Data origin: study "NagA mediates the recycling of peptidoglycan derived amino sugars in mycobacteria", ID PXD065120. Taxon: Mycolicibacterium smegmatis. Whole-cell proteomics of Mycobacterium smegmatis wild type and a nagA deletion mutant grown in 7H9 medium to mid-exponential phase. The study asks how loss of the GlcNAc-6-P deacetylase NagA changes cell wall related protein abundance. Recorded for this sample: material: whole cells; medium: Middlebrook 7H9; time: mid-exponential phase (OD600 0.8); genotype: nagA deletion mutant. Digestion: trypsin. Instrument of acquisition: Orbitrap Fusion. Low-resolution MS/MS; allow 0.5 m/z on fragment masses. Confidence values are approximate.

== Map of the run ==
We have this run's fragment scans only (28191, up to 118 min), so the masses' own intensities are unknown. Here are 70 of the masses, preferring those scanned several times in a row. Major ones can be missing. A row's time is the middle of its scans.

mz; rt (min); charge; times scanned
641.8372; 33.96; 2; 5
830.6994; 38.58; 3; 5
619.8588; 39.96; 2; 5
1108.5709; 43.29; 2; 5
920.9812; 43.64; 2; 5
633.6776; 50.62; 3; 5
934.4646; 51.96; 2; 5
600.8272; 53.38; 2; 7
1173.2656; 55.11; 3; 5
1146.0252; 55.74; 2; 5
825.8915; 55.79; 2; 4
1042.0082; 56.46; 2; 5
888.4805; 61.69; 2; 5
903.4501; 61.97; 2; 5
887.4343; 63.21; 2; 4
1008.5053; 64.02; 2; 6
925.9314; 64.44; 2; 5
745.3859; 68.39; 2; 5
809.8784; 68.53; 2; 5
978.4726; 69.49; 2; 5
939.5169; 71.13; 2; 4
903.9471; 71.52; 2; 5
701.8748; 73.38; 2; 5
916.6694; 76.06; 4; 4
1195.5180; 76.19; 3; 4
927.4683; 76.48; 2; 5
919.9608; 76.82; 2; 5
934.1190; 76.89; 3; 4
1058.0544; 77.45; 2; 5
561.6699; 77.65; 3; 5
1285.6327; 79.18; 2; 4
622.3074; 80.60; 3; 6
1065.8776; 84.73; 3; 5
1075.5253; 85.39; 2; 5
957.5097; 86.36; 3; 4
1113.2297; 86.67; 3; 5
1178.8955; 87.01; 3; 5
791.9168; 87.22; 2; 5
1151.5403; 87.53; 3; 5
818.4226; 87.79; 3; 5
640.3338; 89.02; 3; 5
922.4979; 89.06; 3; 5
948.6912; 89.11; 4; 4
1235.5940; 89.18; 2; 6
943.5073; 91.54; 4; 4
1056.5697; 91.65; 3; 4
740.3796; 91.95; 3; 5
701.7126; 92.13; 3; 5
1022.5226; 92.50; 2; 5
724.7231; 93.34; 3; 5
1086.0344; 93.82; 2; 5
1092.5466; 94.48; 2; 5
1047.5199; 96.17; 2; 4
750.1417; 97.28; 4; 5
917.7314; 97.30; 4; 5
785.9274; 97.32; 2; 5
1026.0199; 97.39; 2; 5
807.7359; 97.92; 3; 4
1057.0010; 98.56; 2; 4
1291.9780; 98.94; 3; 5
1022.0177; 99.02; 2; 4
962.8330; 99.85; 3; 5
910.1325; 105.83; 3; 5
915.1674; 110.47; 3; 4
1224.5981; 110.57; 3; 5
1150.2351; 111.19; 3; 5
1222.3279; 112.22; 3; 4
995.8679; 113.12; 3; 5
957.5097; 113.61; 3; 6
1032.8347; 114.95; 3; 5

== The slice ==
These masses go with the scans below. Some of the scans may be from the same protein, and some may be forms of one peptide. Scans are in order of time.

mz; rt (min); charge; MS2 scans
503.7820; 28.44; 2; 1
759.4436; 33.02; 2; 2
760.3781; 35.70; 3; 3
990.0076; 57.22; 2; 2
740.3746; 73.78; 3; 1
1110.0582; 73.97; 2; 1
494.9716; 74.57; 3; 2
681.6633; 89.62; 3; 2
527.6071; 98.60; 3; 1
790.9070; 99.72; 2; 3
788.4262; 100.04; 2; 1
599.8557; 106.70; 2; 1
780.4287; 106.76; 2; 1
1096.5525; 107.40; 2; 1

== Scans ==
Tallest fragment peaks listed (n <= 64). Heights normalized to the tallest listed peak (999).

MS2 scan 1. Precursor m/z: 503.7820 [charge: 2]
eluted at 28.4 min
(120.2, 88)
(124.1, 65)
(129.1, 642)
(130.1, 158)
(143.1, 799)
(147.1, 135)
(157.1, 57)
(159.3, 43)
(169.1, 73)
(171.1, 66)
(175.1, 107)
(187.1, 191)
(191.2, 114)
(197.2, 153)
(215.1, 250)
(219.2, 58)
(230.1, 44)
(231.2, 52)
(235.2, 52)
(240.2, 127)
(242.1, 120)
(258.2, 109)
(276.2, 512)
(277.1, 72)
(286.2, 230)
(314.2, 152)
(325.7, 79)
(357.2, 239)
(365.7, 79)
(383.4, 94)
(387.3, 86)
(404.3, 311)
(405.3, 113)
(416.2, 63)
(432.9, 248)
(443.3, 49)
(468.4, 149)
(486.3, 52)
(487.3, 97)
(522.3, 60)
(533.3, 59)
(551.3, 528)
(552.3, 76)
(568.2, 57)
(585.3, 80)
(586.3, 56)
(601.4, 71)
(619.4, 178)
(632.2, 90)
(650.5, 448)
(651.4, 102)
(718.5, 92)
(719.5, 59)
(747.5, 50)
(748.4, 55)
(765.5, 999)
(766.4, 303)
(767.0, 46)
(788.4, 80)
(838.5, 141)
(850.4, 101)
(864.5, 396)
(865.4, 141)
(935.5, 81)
ID: AAVDVFKEK
ID confidence: confident, 99%
From: Nucleotide-binding protein MSMEG_1165 (MSMEG_1165, A0QRM0)
Ion assignments: y6 at 765.5 | b2 at 143.1 | y1-H2O at 129.1 | y4 at 551.3 | y2 at 276.2 | y5 at 650.5 | y7 at 864.5 | y3 at 404.3 | y6 isotope at 766.4 | y7 2+ at 432.9 | b4 at 357.2 | y8 2+ at 468.4 | y7 isotope at 865.4 | y1 at 147.1 | b3 at 242.1 | y3 isotope at 405.3 | y2-H2O at 258.2 | y5 isotope at 651.4 | y6 2+ at 383.4 | imm(F) at 120.2 | y3-NH3 at 387.3 | y8 at 935.5 | b6-H2O at 585.3 | y5 2+ at 325.7 | y4 isotope at 552.3 | y4-H2O at 533.3 | y6-NH3 at 748.4 | y6-H2O at 747.5

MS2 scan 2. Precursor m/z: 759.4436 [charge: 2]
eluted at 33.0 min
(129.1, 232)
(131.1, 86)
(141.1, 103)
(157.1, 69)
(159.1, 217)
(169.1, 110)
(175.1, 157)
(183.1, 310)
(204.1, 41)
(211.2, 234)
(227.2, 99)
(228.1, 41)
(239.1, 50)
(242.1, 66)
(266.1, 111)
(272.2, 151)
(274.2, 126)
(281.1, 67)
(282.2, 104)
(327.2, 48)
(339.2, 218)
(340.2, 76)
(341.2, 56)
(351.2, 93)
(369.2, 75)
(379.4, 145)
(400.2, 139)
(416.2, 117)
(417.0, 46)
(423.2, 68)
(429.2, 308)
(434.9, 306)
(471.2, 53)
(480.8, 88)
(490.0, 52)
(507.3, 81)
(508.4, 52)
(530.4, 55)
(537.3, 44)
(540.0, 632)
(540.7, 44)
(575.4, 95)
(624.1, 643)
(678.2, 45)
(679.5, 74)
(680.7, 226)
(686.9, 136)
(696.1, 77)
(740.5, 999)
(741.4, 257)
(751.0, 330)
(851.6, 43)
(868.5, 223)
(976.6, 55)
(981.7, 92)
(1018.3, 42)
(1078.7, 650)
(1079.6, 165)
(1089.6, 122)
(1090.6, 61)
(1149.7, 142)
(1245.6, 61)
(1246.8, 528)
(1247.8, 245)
ID: SALPAPIKPTAAPQR
ID confidence: confident, 99%
From: Glutamate synthase, small subunit (MSMEG_6458, A0R683)
Ion assignments: y7 at 740.5 | y10 at 1078.7 | y12 2+ at 624.1 | y10 2+ at 540.0 | y12 at 1246.8 | y8 2+ at 434.9 | y7 isotope at 741.4 | y12 isotope at 1247.8 | y13 2+ at 680.7 | y8 at 868.5 | b2 at 159.1 | y10 isotope at 1079.6 | y1 at 175.1 | b3 at 272.2 | y11 at 1149.7 | y3 at 400.2 | b2-H2O at 141.1 | y11 2+ at 575.4 | b4-H2O at 351.2 | y9 at 981.7 | a2 at 131.1 | b4 at 369.2 | y1-H2O at 157.1 | b5-NH3 at 423.2 | b10 at 976.6 | y4 at 471.2 | b6 at 537.3 | y8-NH3 at 851.6

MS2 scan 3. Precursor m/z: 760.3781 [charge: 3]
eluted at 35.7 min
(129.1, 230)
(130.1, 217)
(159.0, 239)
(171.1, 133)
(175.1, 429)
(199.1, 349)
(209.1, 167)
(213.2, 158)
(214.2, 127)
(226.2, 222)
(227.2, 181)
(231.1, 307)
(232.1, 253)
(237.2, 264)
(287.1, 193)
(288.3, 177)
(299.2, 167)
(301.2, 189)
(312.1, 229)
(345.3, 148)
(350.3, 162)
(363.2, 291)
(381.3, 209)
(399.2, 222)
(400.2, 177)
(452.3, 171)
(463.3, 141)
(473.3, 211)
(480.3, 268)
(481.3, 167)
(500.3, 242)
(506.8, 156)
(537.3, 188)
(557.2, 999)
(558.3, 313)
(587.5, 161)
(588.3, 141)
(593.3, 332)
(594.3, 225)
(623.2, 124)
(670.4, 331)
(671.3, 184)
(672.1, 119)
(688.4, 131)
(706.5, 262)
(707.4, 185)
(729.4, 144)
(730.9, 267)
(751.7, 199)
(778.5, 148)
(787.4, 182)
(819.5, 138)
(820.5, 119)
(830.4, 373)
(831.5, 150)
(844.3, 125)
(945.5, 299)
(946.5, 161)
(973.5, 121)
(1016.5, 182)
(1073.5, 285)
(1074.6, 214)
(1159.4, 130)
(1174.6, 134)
ID: DKHVIIIGGGDTGADC[Carbamidomethyl]LGTSHR
ID confidence: confident, 99%
From: Glutamate synthase, small subunit (MSMEG_6458, A0R683)
Ion assignments: y5 at 557.2 | y1 at 175.1 | y7 at 830.4 | b5 at 593.3 | y6 at 670.4 | y5 isotope at 558.3 | y8 at 945.5 | b3-H2O at 363.2 | y10 at 1073.5 | b4 at 480.3 | y15 2+ at 730.9 | b6 at 706.5 | y4 at 500.3 | y2 at 312.1 | y3 at 399.2 | y10 isotope at 1074.6 | y8 2+ at 473.3 | y10 2+ or b16 3+ at 537.3 | y6 isotope at 671.3 | y9 at 1016.5 | y16 2+ at 787.4 | a4 at 452.3 | y8 isotope at 946.5 | y7 isotope at 831.5 | b4-NH3 at 463.3 | b7 at 819.5 | y11 at 1174.6 | b10-NH3 at 973.5

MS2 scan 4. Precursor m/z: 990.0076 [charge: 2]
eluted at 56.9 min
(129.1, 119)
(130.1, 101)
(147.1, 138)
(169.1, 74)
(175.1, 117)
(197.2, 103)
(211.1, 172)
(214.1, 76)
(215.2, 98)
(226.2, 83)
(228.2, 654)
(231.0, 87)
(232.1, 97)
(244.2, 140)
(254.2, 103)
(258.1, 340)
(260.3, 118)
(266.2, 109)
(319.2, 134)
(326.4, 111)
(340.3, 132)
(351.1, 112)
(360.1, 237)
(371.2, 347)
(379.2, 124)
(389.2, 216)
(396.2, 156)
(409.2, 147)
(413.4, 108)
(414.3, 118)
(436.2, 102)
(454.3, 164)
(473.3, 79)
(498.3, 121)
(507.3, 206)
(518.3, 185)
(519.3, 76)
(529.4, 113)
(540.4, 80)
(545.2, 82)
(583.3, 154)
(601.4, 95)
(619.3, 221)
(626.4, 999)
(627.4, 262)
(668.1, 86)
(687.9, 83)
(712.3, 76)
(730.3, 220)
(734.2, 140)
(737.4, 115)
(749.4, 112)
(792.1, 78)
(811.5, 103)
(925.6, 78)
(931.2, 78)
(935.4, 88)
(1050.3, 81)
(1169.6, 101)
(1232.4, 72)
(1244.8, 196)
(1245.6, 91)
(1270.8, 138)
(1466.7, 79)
ID: VQLGDPVTDENGQPPITAK
ID confidence: confident, 99%
From: Glutamate synthase, small subunit (MSMEG_6458, A0R683)
Ion assignments: y6 at 626.4 | b2 at 228.2 | y6 isotope at 627.4 | b2-NH3 at 211.1 | y12 at 1270.8 | y1 at 147.1 | y3 at 319.2 | y1-H2O at 129.1 | y4-H2O at 414.3 | y7-NH3 at 737.4 | y5 at 529.4 | y8 at 811.5 | y11 at 1169.6 | y14 at 1466.7

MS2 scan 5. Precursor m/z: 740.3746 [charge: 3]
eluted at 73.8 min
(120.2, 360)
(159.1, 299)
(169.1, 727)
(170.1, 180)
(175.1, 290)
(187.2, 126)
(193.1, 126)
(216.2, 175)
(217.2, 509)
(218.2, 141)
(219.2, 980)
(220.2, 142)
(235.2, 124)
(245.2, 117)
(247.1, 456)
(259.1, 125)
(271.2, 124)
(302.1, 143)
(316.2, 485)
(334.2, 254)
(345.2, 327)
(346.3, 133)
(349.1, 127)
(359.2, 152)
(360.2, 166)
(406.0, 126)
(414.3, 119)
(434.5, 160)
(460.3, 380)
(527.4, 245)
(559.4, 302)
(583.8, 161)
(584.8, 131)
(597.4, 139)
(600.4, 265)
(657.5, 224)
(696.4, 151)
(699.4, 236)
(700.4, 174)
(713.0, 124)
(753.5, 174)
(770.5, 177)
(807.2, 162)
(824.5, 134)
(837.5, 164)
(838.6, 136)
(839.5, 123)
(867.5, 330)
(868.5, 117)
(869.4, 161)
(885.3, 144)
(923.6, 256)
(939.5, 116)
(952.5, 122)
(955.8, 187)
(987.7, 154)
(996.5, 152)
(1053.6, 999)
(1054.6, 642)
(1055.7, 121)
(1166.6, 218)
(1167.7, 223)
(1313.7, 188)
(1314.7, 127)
ID: VFSVNTEEFIGENGHVTALR
ID confidence: confident, 99%
From: Glutamate synthase, small subunit (MSMEG_6458, A0R683)
Ion assignments: y10 at 1053.6 | a2 at 219.2 | y10 isotope at 1054.6 | b4 2+ at 217.2 | b3-H2O at 316.2 | b2 at 247.1 | y4 at 460.3 | imm(F) at 120.2 | y8 at 867.5 | y5 at 559.4 | y1 at 175.1 | b3 at 334.2 | y10 2+ at 527.4 | y12 2+ at 657.5 | y11 or b10 at 1166.6 | y12 at 1313.7 | y7 at 753.5 | b10 2+ or y11 2+ at 583.8 | y8 2+ at 434.5 | y9 at 996.5 | y3 at 359.2 | y6 at 696.4 | y12 isotope at 1314.7 | y2-NH3 at 271.2 | y13-H2O 2+ at 713.0 | y8 isotope at 868.5

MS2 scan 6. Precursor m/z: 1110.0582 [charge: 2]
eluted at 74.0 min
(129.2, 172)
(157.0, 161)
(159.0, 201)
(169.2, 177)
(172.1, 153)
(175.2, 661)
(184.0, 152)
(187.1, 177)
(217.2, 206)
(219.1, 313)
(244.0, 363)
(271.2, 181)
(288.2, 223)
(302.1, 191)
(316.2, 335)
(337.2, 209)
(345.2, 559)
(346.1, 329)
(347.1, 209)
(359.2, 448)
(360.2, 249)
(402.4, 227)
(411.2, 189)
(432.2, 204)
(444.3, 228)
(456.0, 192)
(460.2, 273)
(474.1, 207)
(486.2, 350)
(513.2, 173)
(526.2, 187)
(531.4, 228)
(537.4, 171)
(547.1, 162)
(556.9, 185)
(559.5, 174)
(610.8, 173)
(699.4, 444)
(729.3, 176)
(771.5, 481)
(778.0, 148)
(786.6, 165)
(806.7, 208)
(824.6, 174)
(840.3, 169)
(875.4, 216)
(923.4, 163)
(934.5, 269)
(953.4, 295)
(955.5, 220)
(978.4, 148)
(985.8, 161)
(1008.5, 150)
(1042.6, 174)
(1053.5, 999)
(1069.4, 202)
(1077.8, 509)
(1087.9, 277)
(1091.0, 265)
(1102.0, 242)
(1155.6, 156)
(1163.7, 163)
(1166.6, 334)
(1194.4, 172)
Same neutral mass as scan 5, at another charge and at about the same time. Recurring here: scan 5's y1, y3, y4 and y10.
ID: VFSVNTEEFIGENGHVTALR
ID confidence: fairly confident, 90%
From: Glutamate synthase, small subunit (MSMEG_6458, A0R683)
Ion assignments: y10 at 1053.5 | y1 at 175.2 | y3 at 359.2 | b3-H2O at 316.2 | y11 at 1166.6 | a2 at 219.1 | y4 at 460.2 | y2 at 288.2 | y2-NH3 at 271.2 | y14 2+ at 786.6 | y1-H2O at 157.0

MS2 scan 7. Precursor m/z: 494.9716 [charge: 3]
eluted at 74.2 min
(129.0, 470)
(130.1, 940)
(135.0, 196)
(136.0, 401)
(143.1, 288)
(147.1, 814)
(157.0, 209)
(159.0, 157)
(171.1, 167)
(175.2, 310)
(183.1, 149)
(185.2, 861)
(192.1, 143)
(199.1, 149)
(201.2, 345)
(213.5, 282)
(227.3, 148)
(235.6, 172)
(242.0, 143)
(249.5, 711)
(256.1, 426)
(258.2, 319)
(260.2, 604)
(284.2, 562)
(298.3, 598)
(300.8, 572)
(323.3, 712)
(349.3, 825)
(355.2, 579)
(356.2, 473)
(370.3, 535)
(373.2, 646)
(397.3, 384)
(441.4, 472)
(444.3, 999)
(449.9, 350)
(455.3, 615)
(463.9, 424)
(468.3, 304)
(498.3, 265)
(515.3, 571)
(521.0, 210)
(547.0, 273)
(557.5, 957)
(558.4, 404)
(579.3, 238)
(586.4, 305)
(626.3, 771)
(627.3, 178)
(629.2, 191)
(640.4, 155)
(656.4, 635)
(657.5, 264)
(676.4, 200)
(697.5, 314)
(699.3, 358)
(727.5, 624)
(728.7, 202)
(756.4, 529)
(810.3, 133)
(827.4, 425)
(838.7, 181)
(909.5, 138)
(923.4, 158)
ID: KRDDLQAVIALLK
ID confidence: confident, 99%
From: Nucleotide-binding protein MSMEG_1165 (MSMEG_1165, A0QRM0)
Ion assignments: y4 at 444.3 | y5 at 557.5 | y1 at 147.1 | y3 at 373.2 | y6 at 656.4 | y7 at 727.5 | y2 at 260.2 | b4 at 515.3 | b6 at 756.4 | y1-H2O at 129.0 | b7 at 827.4 | b8 2+ at 463.9 | y5 isotope at 558.4 | b4 2+ at 258.2 | b2 2+ at 143.1 | b10-H2O 2+ at 547.0 | b4-NH3 at 498.3 | y6 isotope at 657.5 | b8-NH3 at 909.5

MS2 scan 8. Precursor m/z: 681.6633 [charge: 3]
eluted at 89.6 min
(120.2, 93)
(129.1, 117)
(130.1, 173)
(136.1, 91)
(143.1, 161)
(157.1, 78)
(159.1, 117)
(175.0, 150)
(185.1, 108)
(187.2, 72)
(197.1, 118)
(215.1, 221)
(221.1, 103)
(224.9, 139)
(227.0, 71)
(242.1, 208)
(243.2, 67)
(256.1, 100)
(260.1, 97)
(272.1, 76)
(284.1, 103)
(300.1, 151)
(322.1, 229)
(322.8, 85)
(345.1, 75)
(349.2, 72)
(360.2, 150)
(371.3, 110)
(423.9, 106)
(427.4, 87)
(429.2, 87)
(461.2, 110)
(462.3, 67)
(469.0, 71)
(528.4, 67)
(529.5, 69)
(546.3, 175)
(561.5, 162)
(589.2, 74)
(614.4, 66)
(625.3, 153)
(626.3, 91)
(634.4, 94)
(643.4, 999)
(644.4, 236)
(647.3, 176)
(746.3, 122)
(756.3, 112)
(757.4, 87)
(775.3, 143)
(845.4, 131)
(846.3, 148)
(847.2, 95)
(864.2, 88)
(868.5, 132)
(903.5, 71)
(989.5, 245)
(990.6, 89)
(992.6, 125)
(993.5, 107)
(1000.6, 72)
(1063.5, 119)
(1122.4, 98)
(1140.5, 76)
ID: ELDGIHQAM[Oxidation]EFLPWANR
ID confidence: confident, 99%
From: Glutamate synthase, small subunit (MSMEG_6458, A0R683)
Ion assignments: y5 at 643.4 | a2 at 215.1 | b6-H2O at 647.3 | y4 at 546.3 | y5-H2O at 625.3 | y3 at 360.2 | y1 at 175.0 | imm(W) at 159.1 | y6 at 756.3 | b8-H2O 2+ at 423.9 | imm(F) at 120.2 | y1-H2O at 157.1 | b10 at 1140.5 | y2-NH3 at 272.1 | y7 at 903.5

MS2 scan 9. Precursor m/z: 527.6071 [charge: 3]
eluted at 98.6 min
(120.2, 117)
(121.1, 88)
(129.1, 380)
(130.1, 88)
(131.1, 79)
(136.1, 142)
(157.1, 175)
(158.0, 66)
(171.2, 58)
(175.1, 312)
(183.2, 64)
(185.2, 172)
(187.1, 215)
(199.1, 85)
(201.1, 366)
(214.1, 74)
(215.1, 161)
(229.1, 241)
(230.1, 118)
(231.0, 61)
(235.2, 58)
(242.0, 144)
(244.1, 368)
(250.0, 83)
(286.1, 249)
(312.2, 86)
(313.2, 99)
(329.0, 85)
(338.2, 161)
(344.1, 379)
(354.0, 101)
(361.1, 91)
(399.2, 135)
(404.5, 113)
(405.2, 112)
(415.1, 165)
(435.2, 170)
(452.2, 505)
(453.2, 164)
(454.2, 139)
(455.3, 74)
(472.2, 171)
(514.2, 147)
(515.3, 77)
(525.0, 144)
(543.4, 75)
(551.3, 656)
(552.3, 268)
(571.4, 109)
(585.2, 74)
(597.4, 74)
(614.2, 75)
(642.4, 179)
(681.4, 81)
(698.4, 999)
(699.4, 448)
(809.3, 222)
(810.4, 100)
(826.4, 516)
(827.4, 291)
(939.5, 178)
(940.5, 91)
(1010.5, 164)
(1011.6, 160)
ID: GADLDVALQFVNYR
ID confidence: confident, 99%
From: Nucleotide-binding protein MSMEG_1165 (MSMEG_1165, A0QRM0)
Ion assignments: y5 at 698.4 | y4 at 551.3 | y6 at 826.4 | y3 at 452.2 | y5 isotope at 699.4 | b2 at 129.1 | b3 at 244.1 | y1 at 175.1 | y6 isotope at 827.4 | y4 isotope at 552.3 | b7 at 642.4 | y7 at 939.5 | y1-H2O at 157.1 | b5 at 472.2 | y3-NH3 at 435.2 | y8 at 1010.5 | y3 isotope at 453.2 | y2 at 338.2 | imm(Y) at 136.1 | imm(F) at 120.2 | b6 at 571.4 | y7 isotope at 940.5

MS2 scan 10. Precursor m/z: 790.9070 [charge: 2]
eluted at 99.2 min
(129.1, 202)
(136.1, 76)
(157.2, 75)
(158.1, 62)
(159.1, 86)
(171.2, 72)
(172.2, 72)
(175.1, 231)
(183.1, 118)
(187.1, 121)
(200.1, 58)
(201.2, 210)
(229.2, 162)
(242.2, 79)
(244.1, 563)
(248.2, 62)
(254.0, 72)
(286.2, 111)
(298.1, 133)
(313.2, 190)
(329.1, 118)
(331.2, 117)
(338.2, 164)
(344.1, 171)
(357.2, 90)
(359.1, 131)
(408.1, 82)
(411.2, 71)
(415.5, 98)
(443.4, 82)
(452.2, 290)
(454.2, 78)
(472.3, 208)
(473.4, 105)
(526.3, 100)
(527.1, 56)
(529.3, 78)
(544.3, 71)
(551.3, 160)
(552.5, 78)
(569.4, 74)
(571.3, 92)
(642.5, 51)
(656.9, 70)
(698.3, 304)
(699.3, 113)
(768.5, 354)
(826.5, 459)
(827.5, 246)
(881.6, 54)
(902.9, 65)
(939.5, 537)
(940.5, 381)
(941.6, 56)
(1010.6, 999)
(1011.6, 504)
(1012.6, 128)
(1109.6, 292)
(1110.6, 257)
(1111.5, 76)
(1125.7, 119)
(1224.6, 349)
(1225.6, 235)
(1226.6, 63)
The same neutral mass as scan 9, in a different charge state. The peaks in common include that scan's y1, y2, y3, y4, y5, y6, y7 and y8.
ID: GADLDVALQFVNYR
ID confidence: confident, 99%
From: Nucleotide-binding protein MSMEG_1165 (MSMEG_1165, A0QRM0)
Ion assignments: y8 at 1010.6 | b3 at 244.1 | y7 at 939.5 | y8 isotope at 1011.6 | y6 at 826.5 | y7 isotope at 940.5 | y10 at 1224.6 | y5 at 698.3 | y9 at 1109.6 | y3 at 452.2 | y9 isotope at 1110.6 | y6 isotope at 827.5 | y1 at 175.1 | b5 at 472.3 | b2 at 129.1 | y2 at 338.2 | y4 at 551.3 | a4 at 329.1 | y5 isotope at 699.3 | b6 at 571.3 | b4 at 357.2 | b5-H2O at 454.2 | imm(Y) at 136.1 | y1-H2O at 157.2

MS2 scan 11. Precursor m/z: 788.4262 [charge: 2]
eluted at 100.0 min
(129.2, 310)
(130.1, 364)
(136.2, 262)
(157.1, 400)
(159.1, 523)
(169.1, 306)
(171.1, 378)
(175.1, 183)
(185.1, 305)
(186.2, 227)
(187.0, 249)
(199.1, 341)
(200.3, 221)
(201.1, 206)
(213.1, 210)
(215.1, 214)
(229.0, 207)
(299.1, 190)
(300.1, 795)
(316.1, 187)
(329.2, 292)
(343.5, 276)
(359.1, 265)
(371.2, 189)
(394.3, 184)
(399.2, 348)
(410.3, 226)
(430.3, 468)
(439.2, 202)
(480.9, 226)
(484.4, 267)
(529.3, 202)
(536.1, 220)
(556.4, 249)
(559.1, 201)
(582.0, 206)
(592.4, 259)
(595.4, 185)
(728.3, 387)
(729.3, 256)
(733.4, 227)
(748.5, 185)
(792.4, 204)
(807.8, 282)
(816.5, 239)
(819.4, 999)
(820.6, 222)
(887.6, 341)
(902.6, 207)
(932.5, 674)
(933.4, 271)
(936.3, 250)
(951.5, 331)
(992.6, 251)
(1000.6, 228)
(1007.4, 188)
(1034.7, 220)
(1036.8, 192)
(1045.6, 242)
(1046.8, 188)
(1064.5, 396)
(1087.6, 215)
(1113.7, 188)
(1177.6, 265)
ID: ADLVLLAM[Oxidation]GFVGPEK
ID confidence: confident, 99%
From: Glutamate synthase, small subunit (MSMEG_6458, A0R683)
Ion assignments: b3 at 300.1 | a2 at 159.1 | y4 at 430.3 | y10 at 1064.5 | y1-NH3 at 130.1 | b4 at 399.2 | y9 at 951.5 | y1-H2O at 129.2 | b2-H2O at 169.1 | a5 at 484.4 | y11 at 1177.6 | b2 at 187.0 | y7 at 733.4 | y5 at 529.3 | a4 at 371.2

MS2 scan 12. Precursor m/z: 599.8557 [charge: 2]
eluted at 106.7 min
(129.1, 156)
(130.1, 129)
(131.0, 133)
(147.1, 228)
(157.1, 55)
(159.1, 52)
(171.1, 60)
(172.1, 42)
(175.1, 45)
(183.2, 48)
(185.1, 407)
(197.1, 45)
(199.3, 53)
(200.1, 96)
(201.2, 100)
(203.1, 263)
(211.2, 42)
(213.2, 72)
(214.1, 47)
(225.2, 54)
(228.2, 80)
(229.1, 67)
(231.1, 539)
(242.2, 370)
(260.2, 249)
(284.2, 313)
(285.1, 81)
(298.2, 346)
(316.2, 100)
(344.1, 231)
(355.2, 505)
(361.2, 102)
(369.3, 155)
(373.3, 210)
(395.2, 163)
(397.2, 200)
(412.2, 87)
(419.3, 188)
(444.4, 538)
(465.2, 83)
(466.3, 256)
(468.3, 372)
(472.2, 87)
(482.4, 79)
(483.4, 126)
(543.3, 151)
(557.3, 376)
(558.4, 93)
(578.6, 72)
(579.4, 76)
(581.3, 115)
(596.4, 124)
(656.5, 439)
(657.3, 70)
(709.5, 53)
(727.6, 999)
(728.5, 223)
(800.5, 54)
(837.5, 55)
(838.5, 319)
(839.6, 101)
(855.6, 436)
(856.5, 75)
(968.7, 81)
Compared with scan 7, the neutral mass is about 284.20 Da lighter. Recurring here: scan 7's y1, y2, y3, y4, y5, y6 and y7. Moved by the same mass: scan 7's b4 to 231.1 (b2 here), b6 to 472.2 (b4 here), b7 to 543.3 (b5 here).
ID: DDLQAVIALLK
ID confidence: confident, 99%
From: Nucleotide-binding protein MSMEG_1165 (MSMEG_1165, A0QRM0)
Ion assignments: y7 at 727.6 | b2 at 231.1 | y4 at 444.4 | y3-H2O at 355.2 | y6 at 656.5 | y8 at 855.6 | y5 at 557.3 | y2-H2O at 242.2 | y8-NH3 at 838.5 | a2 at 203.1 | y2 at 260.2 | b3 at 344.1 | y1 at 147.1 | y7 isotope at 728.5 | y3 at 373.3 | y1-H2O at 129.1 | b5 at 543.3 | y8-NH3 isotope at 839.6 | a3 at 316.2 | y5 isotope at 558.4 | b4 at 472.2 | y9 at 968.7 | y8 isotope at 856.5 | b2-H2O at 213.2 | y6 isotope at 657.3 | y8-H2O at 837.5 | y7-H2O at 709.5

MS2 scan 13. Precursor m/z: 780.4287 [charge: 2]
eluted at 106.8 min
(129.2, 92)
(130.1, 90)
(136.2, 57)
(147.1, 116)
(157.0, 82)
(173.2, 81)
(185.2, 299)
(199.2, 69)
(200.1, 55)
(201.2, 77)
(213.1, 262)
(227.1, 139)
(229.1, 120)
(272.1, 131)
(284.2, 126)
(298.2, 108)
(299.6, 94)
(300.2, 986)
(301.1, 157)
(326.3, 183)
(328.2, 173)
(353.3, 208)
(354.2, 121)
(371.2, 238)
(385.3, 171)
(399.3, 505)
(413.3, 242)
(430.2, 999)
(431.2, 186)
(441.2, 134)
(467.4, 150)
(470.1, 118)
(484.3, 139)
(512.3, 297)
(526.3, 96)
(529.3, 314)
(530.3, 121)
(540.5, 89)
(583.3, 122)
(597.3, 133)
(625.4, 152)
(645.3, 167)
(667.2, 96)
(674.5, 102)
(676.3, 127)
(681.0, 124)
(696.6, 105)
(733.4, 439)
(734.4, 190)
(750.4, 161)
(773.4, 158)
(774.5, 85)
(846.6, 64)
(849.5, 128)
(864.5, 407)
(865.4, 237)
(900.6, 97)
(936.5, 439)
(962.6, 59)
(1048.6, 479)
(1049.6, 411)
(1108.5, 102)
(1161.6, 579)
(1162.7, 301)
Compared with scan 11, the neutral mass is about 15.99 Da lighter. Shared peaks include scan 11's b3, b4, y4, y5 and y7. Shifted by that mass: scan 11's y10 to 1048.6, y11 to 1161.6.
ID: ADLVLLAMGFVGPEK
ID confidence: confident, 99%
From: Glutamate synthase, small subunit (MSMEG_6458, A0R683)
Ion assignments: y4 at 430.2 | b3 at 300.2 | y11 at 1161.6 | b4 at 399.3 | y10 at 1048.6 | y7 at 733.4 | y8 at 864.5 | y5 at 529.3 | y11 isotope at 1162.7 | b5 or y5-NH3 at 512.3 | y4-NH3 at 413.3 | a4 at 371.2 | y8 isotope at 865.4 | y7 isotope at 734.4 | y4 isotope at 431.2 | b6 at 625.4 | a5 at 484.3 | a6 at 597.3 | a3 at 272.1 | y6 at 676.3 | y5 isotope at 530.3 | y1 at 147.1 | b7 at 696.6 | y1-H2O at 129.2 | y8-H2O at 846.6

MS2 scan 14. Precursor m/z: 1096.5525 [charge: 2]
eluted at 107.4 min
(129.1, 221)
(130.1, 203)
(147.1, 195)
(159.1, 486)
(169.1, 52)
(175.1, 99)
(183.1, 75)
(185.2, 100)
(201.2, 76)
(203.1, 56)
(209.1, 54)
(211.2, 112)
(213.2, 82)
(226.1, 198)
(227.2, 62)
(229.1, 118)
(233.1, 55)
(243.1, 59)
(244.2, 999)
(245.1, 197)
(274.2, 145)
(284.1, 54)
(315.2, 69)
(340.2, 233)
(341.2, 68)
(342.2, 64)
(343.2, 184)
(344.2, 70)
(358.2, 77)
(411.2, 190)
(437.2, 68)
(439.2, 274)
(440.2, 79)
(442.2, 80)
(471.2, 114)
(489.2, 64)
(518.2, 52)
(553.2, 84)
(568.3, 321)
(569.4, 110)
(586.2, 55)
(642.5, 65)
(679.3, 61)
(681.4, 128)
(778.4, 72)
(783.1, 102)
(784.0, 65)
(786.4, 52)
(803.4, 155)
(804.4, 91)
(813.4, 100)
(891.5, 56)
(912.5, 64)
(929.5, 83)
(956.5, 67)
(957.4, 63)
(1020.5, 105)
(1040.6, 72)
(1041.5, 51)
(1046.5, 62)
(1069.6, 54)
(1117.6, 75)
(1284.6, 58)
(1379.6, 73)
ID: [Gln->pyro-Glu]-QVEVEIIDHAFDQGWVVPK
ID confidence: confident, 99%
From: Glutamate synthase, small subunit (MSMEG_6458, A0R683)
Ion assignments: y2 at 244.2 | imm(W) at 159.1 | b5 at 568.3 | b4 at 439.2 | b3 at 340.2 | y1-H2O at 129.1 | y2-H2O at 226.1 | y1 at 147.1 | a4 at 411.2 | y3 at 343.2 | b6 at 681.4 | b2 at 211.2 | b5 isotope at 569.4 | b14 2+ at 783.1 | y7 at 813.4 | y4 at 442.2 | b4 isotope at 440.2 | b10 at 1117.6 | a2 at 183.1 | b12 at 1379.6 | y11 2+ at 642.5 | b9 at 1046.5 | b8-H2O at 891.5

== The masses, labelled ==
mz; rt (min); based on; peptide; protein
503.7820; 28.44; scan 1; AAVDVFKEK; MSMEG_1165
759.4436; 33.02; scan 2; SALPAPIKPTAAPQR; Glutamate synthase, small subunit (A0R683)
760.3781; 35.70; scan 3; DKHVIIIGGGDTGADC[Carbamidomethyl]LGTSHR; Glutamate synthase, small subunit (A0R683)
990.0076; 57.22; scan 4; VQLGDPVTDENGQPPITAK; Glutamate synthase, small subunit (A0R683)
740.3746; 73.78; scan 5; VFSVNTEEFIGENGHVTALR; Glutamate synthase, small subunit (A0R683)
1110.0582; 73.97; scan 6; VFSVNTEEFIGENGHVTALR; Glutamate synthase, small subunit (A0R683)
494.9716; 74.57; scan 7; KRDDLQAVIALLK; MSMEG_1165
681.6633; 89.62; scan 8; ELDGIHQAM[Oxidation]EFLPWANR; Glutamate synthase, small subunit (A0R683)
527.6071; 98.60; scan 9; GADLDVALQFVNYR; MSMEG_1165
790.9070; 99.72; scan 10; GADLDVALQFVNYR; MSMEG_1165
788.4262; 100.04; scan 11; ADLVLLAM[Oxidation]GFVGPEK; Glutamate synthase, small subunit (A0R683)
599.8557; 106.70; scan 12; DDLQAVIALLK; MSMEG_1165
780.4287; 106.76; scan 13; ADLVLLAMGFVGPEK; Glutamate synthase, small subunit (A0R683)
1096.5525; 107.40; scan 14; [Gln->pyro-Glu]-QVEVEIIDHAFDQGWVVPK; Glutamate synthase, small subunit (A0R683)

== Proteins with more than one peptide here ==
- Scans 1, 7, 9, 10 and 12: 4 peptides of Nucleotide-binding protein MSMEG_1165 (MSMEG_1165, A0QRM0). These scans cover residues 61-69 and 137-163 of its 163 residues.
- Scans 2, 3, 4, 5, 6, 8, 11, 13 and 14: 7 peptides of Glutamate synthase, small subunit (MSMEG_6458, A0R683). These scans cover residues 119-137, 251-308, 353-372, 395-409 and 474-488 of its 488 residues.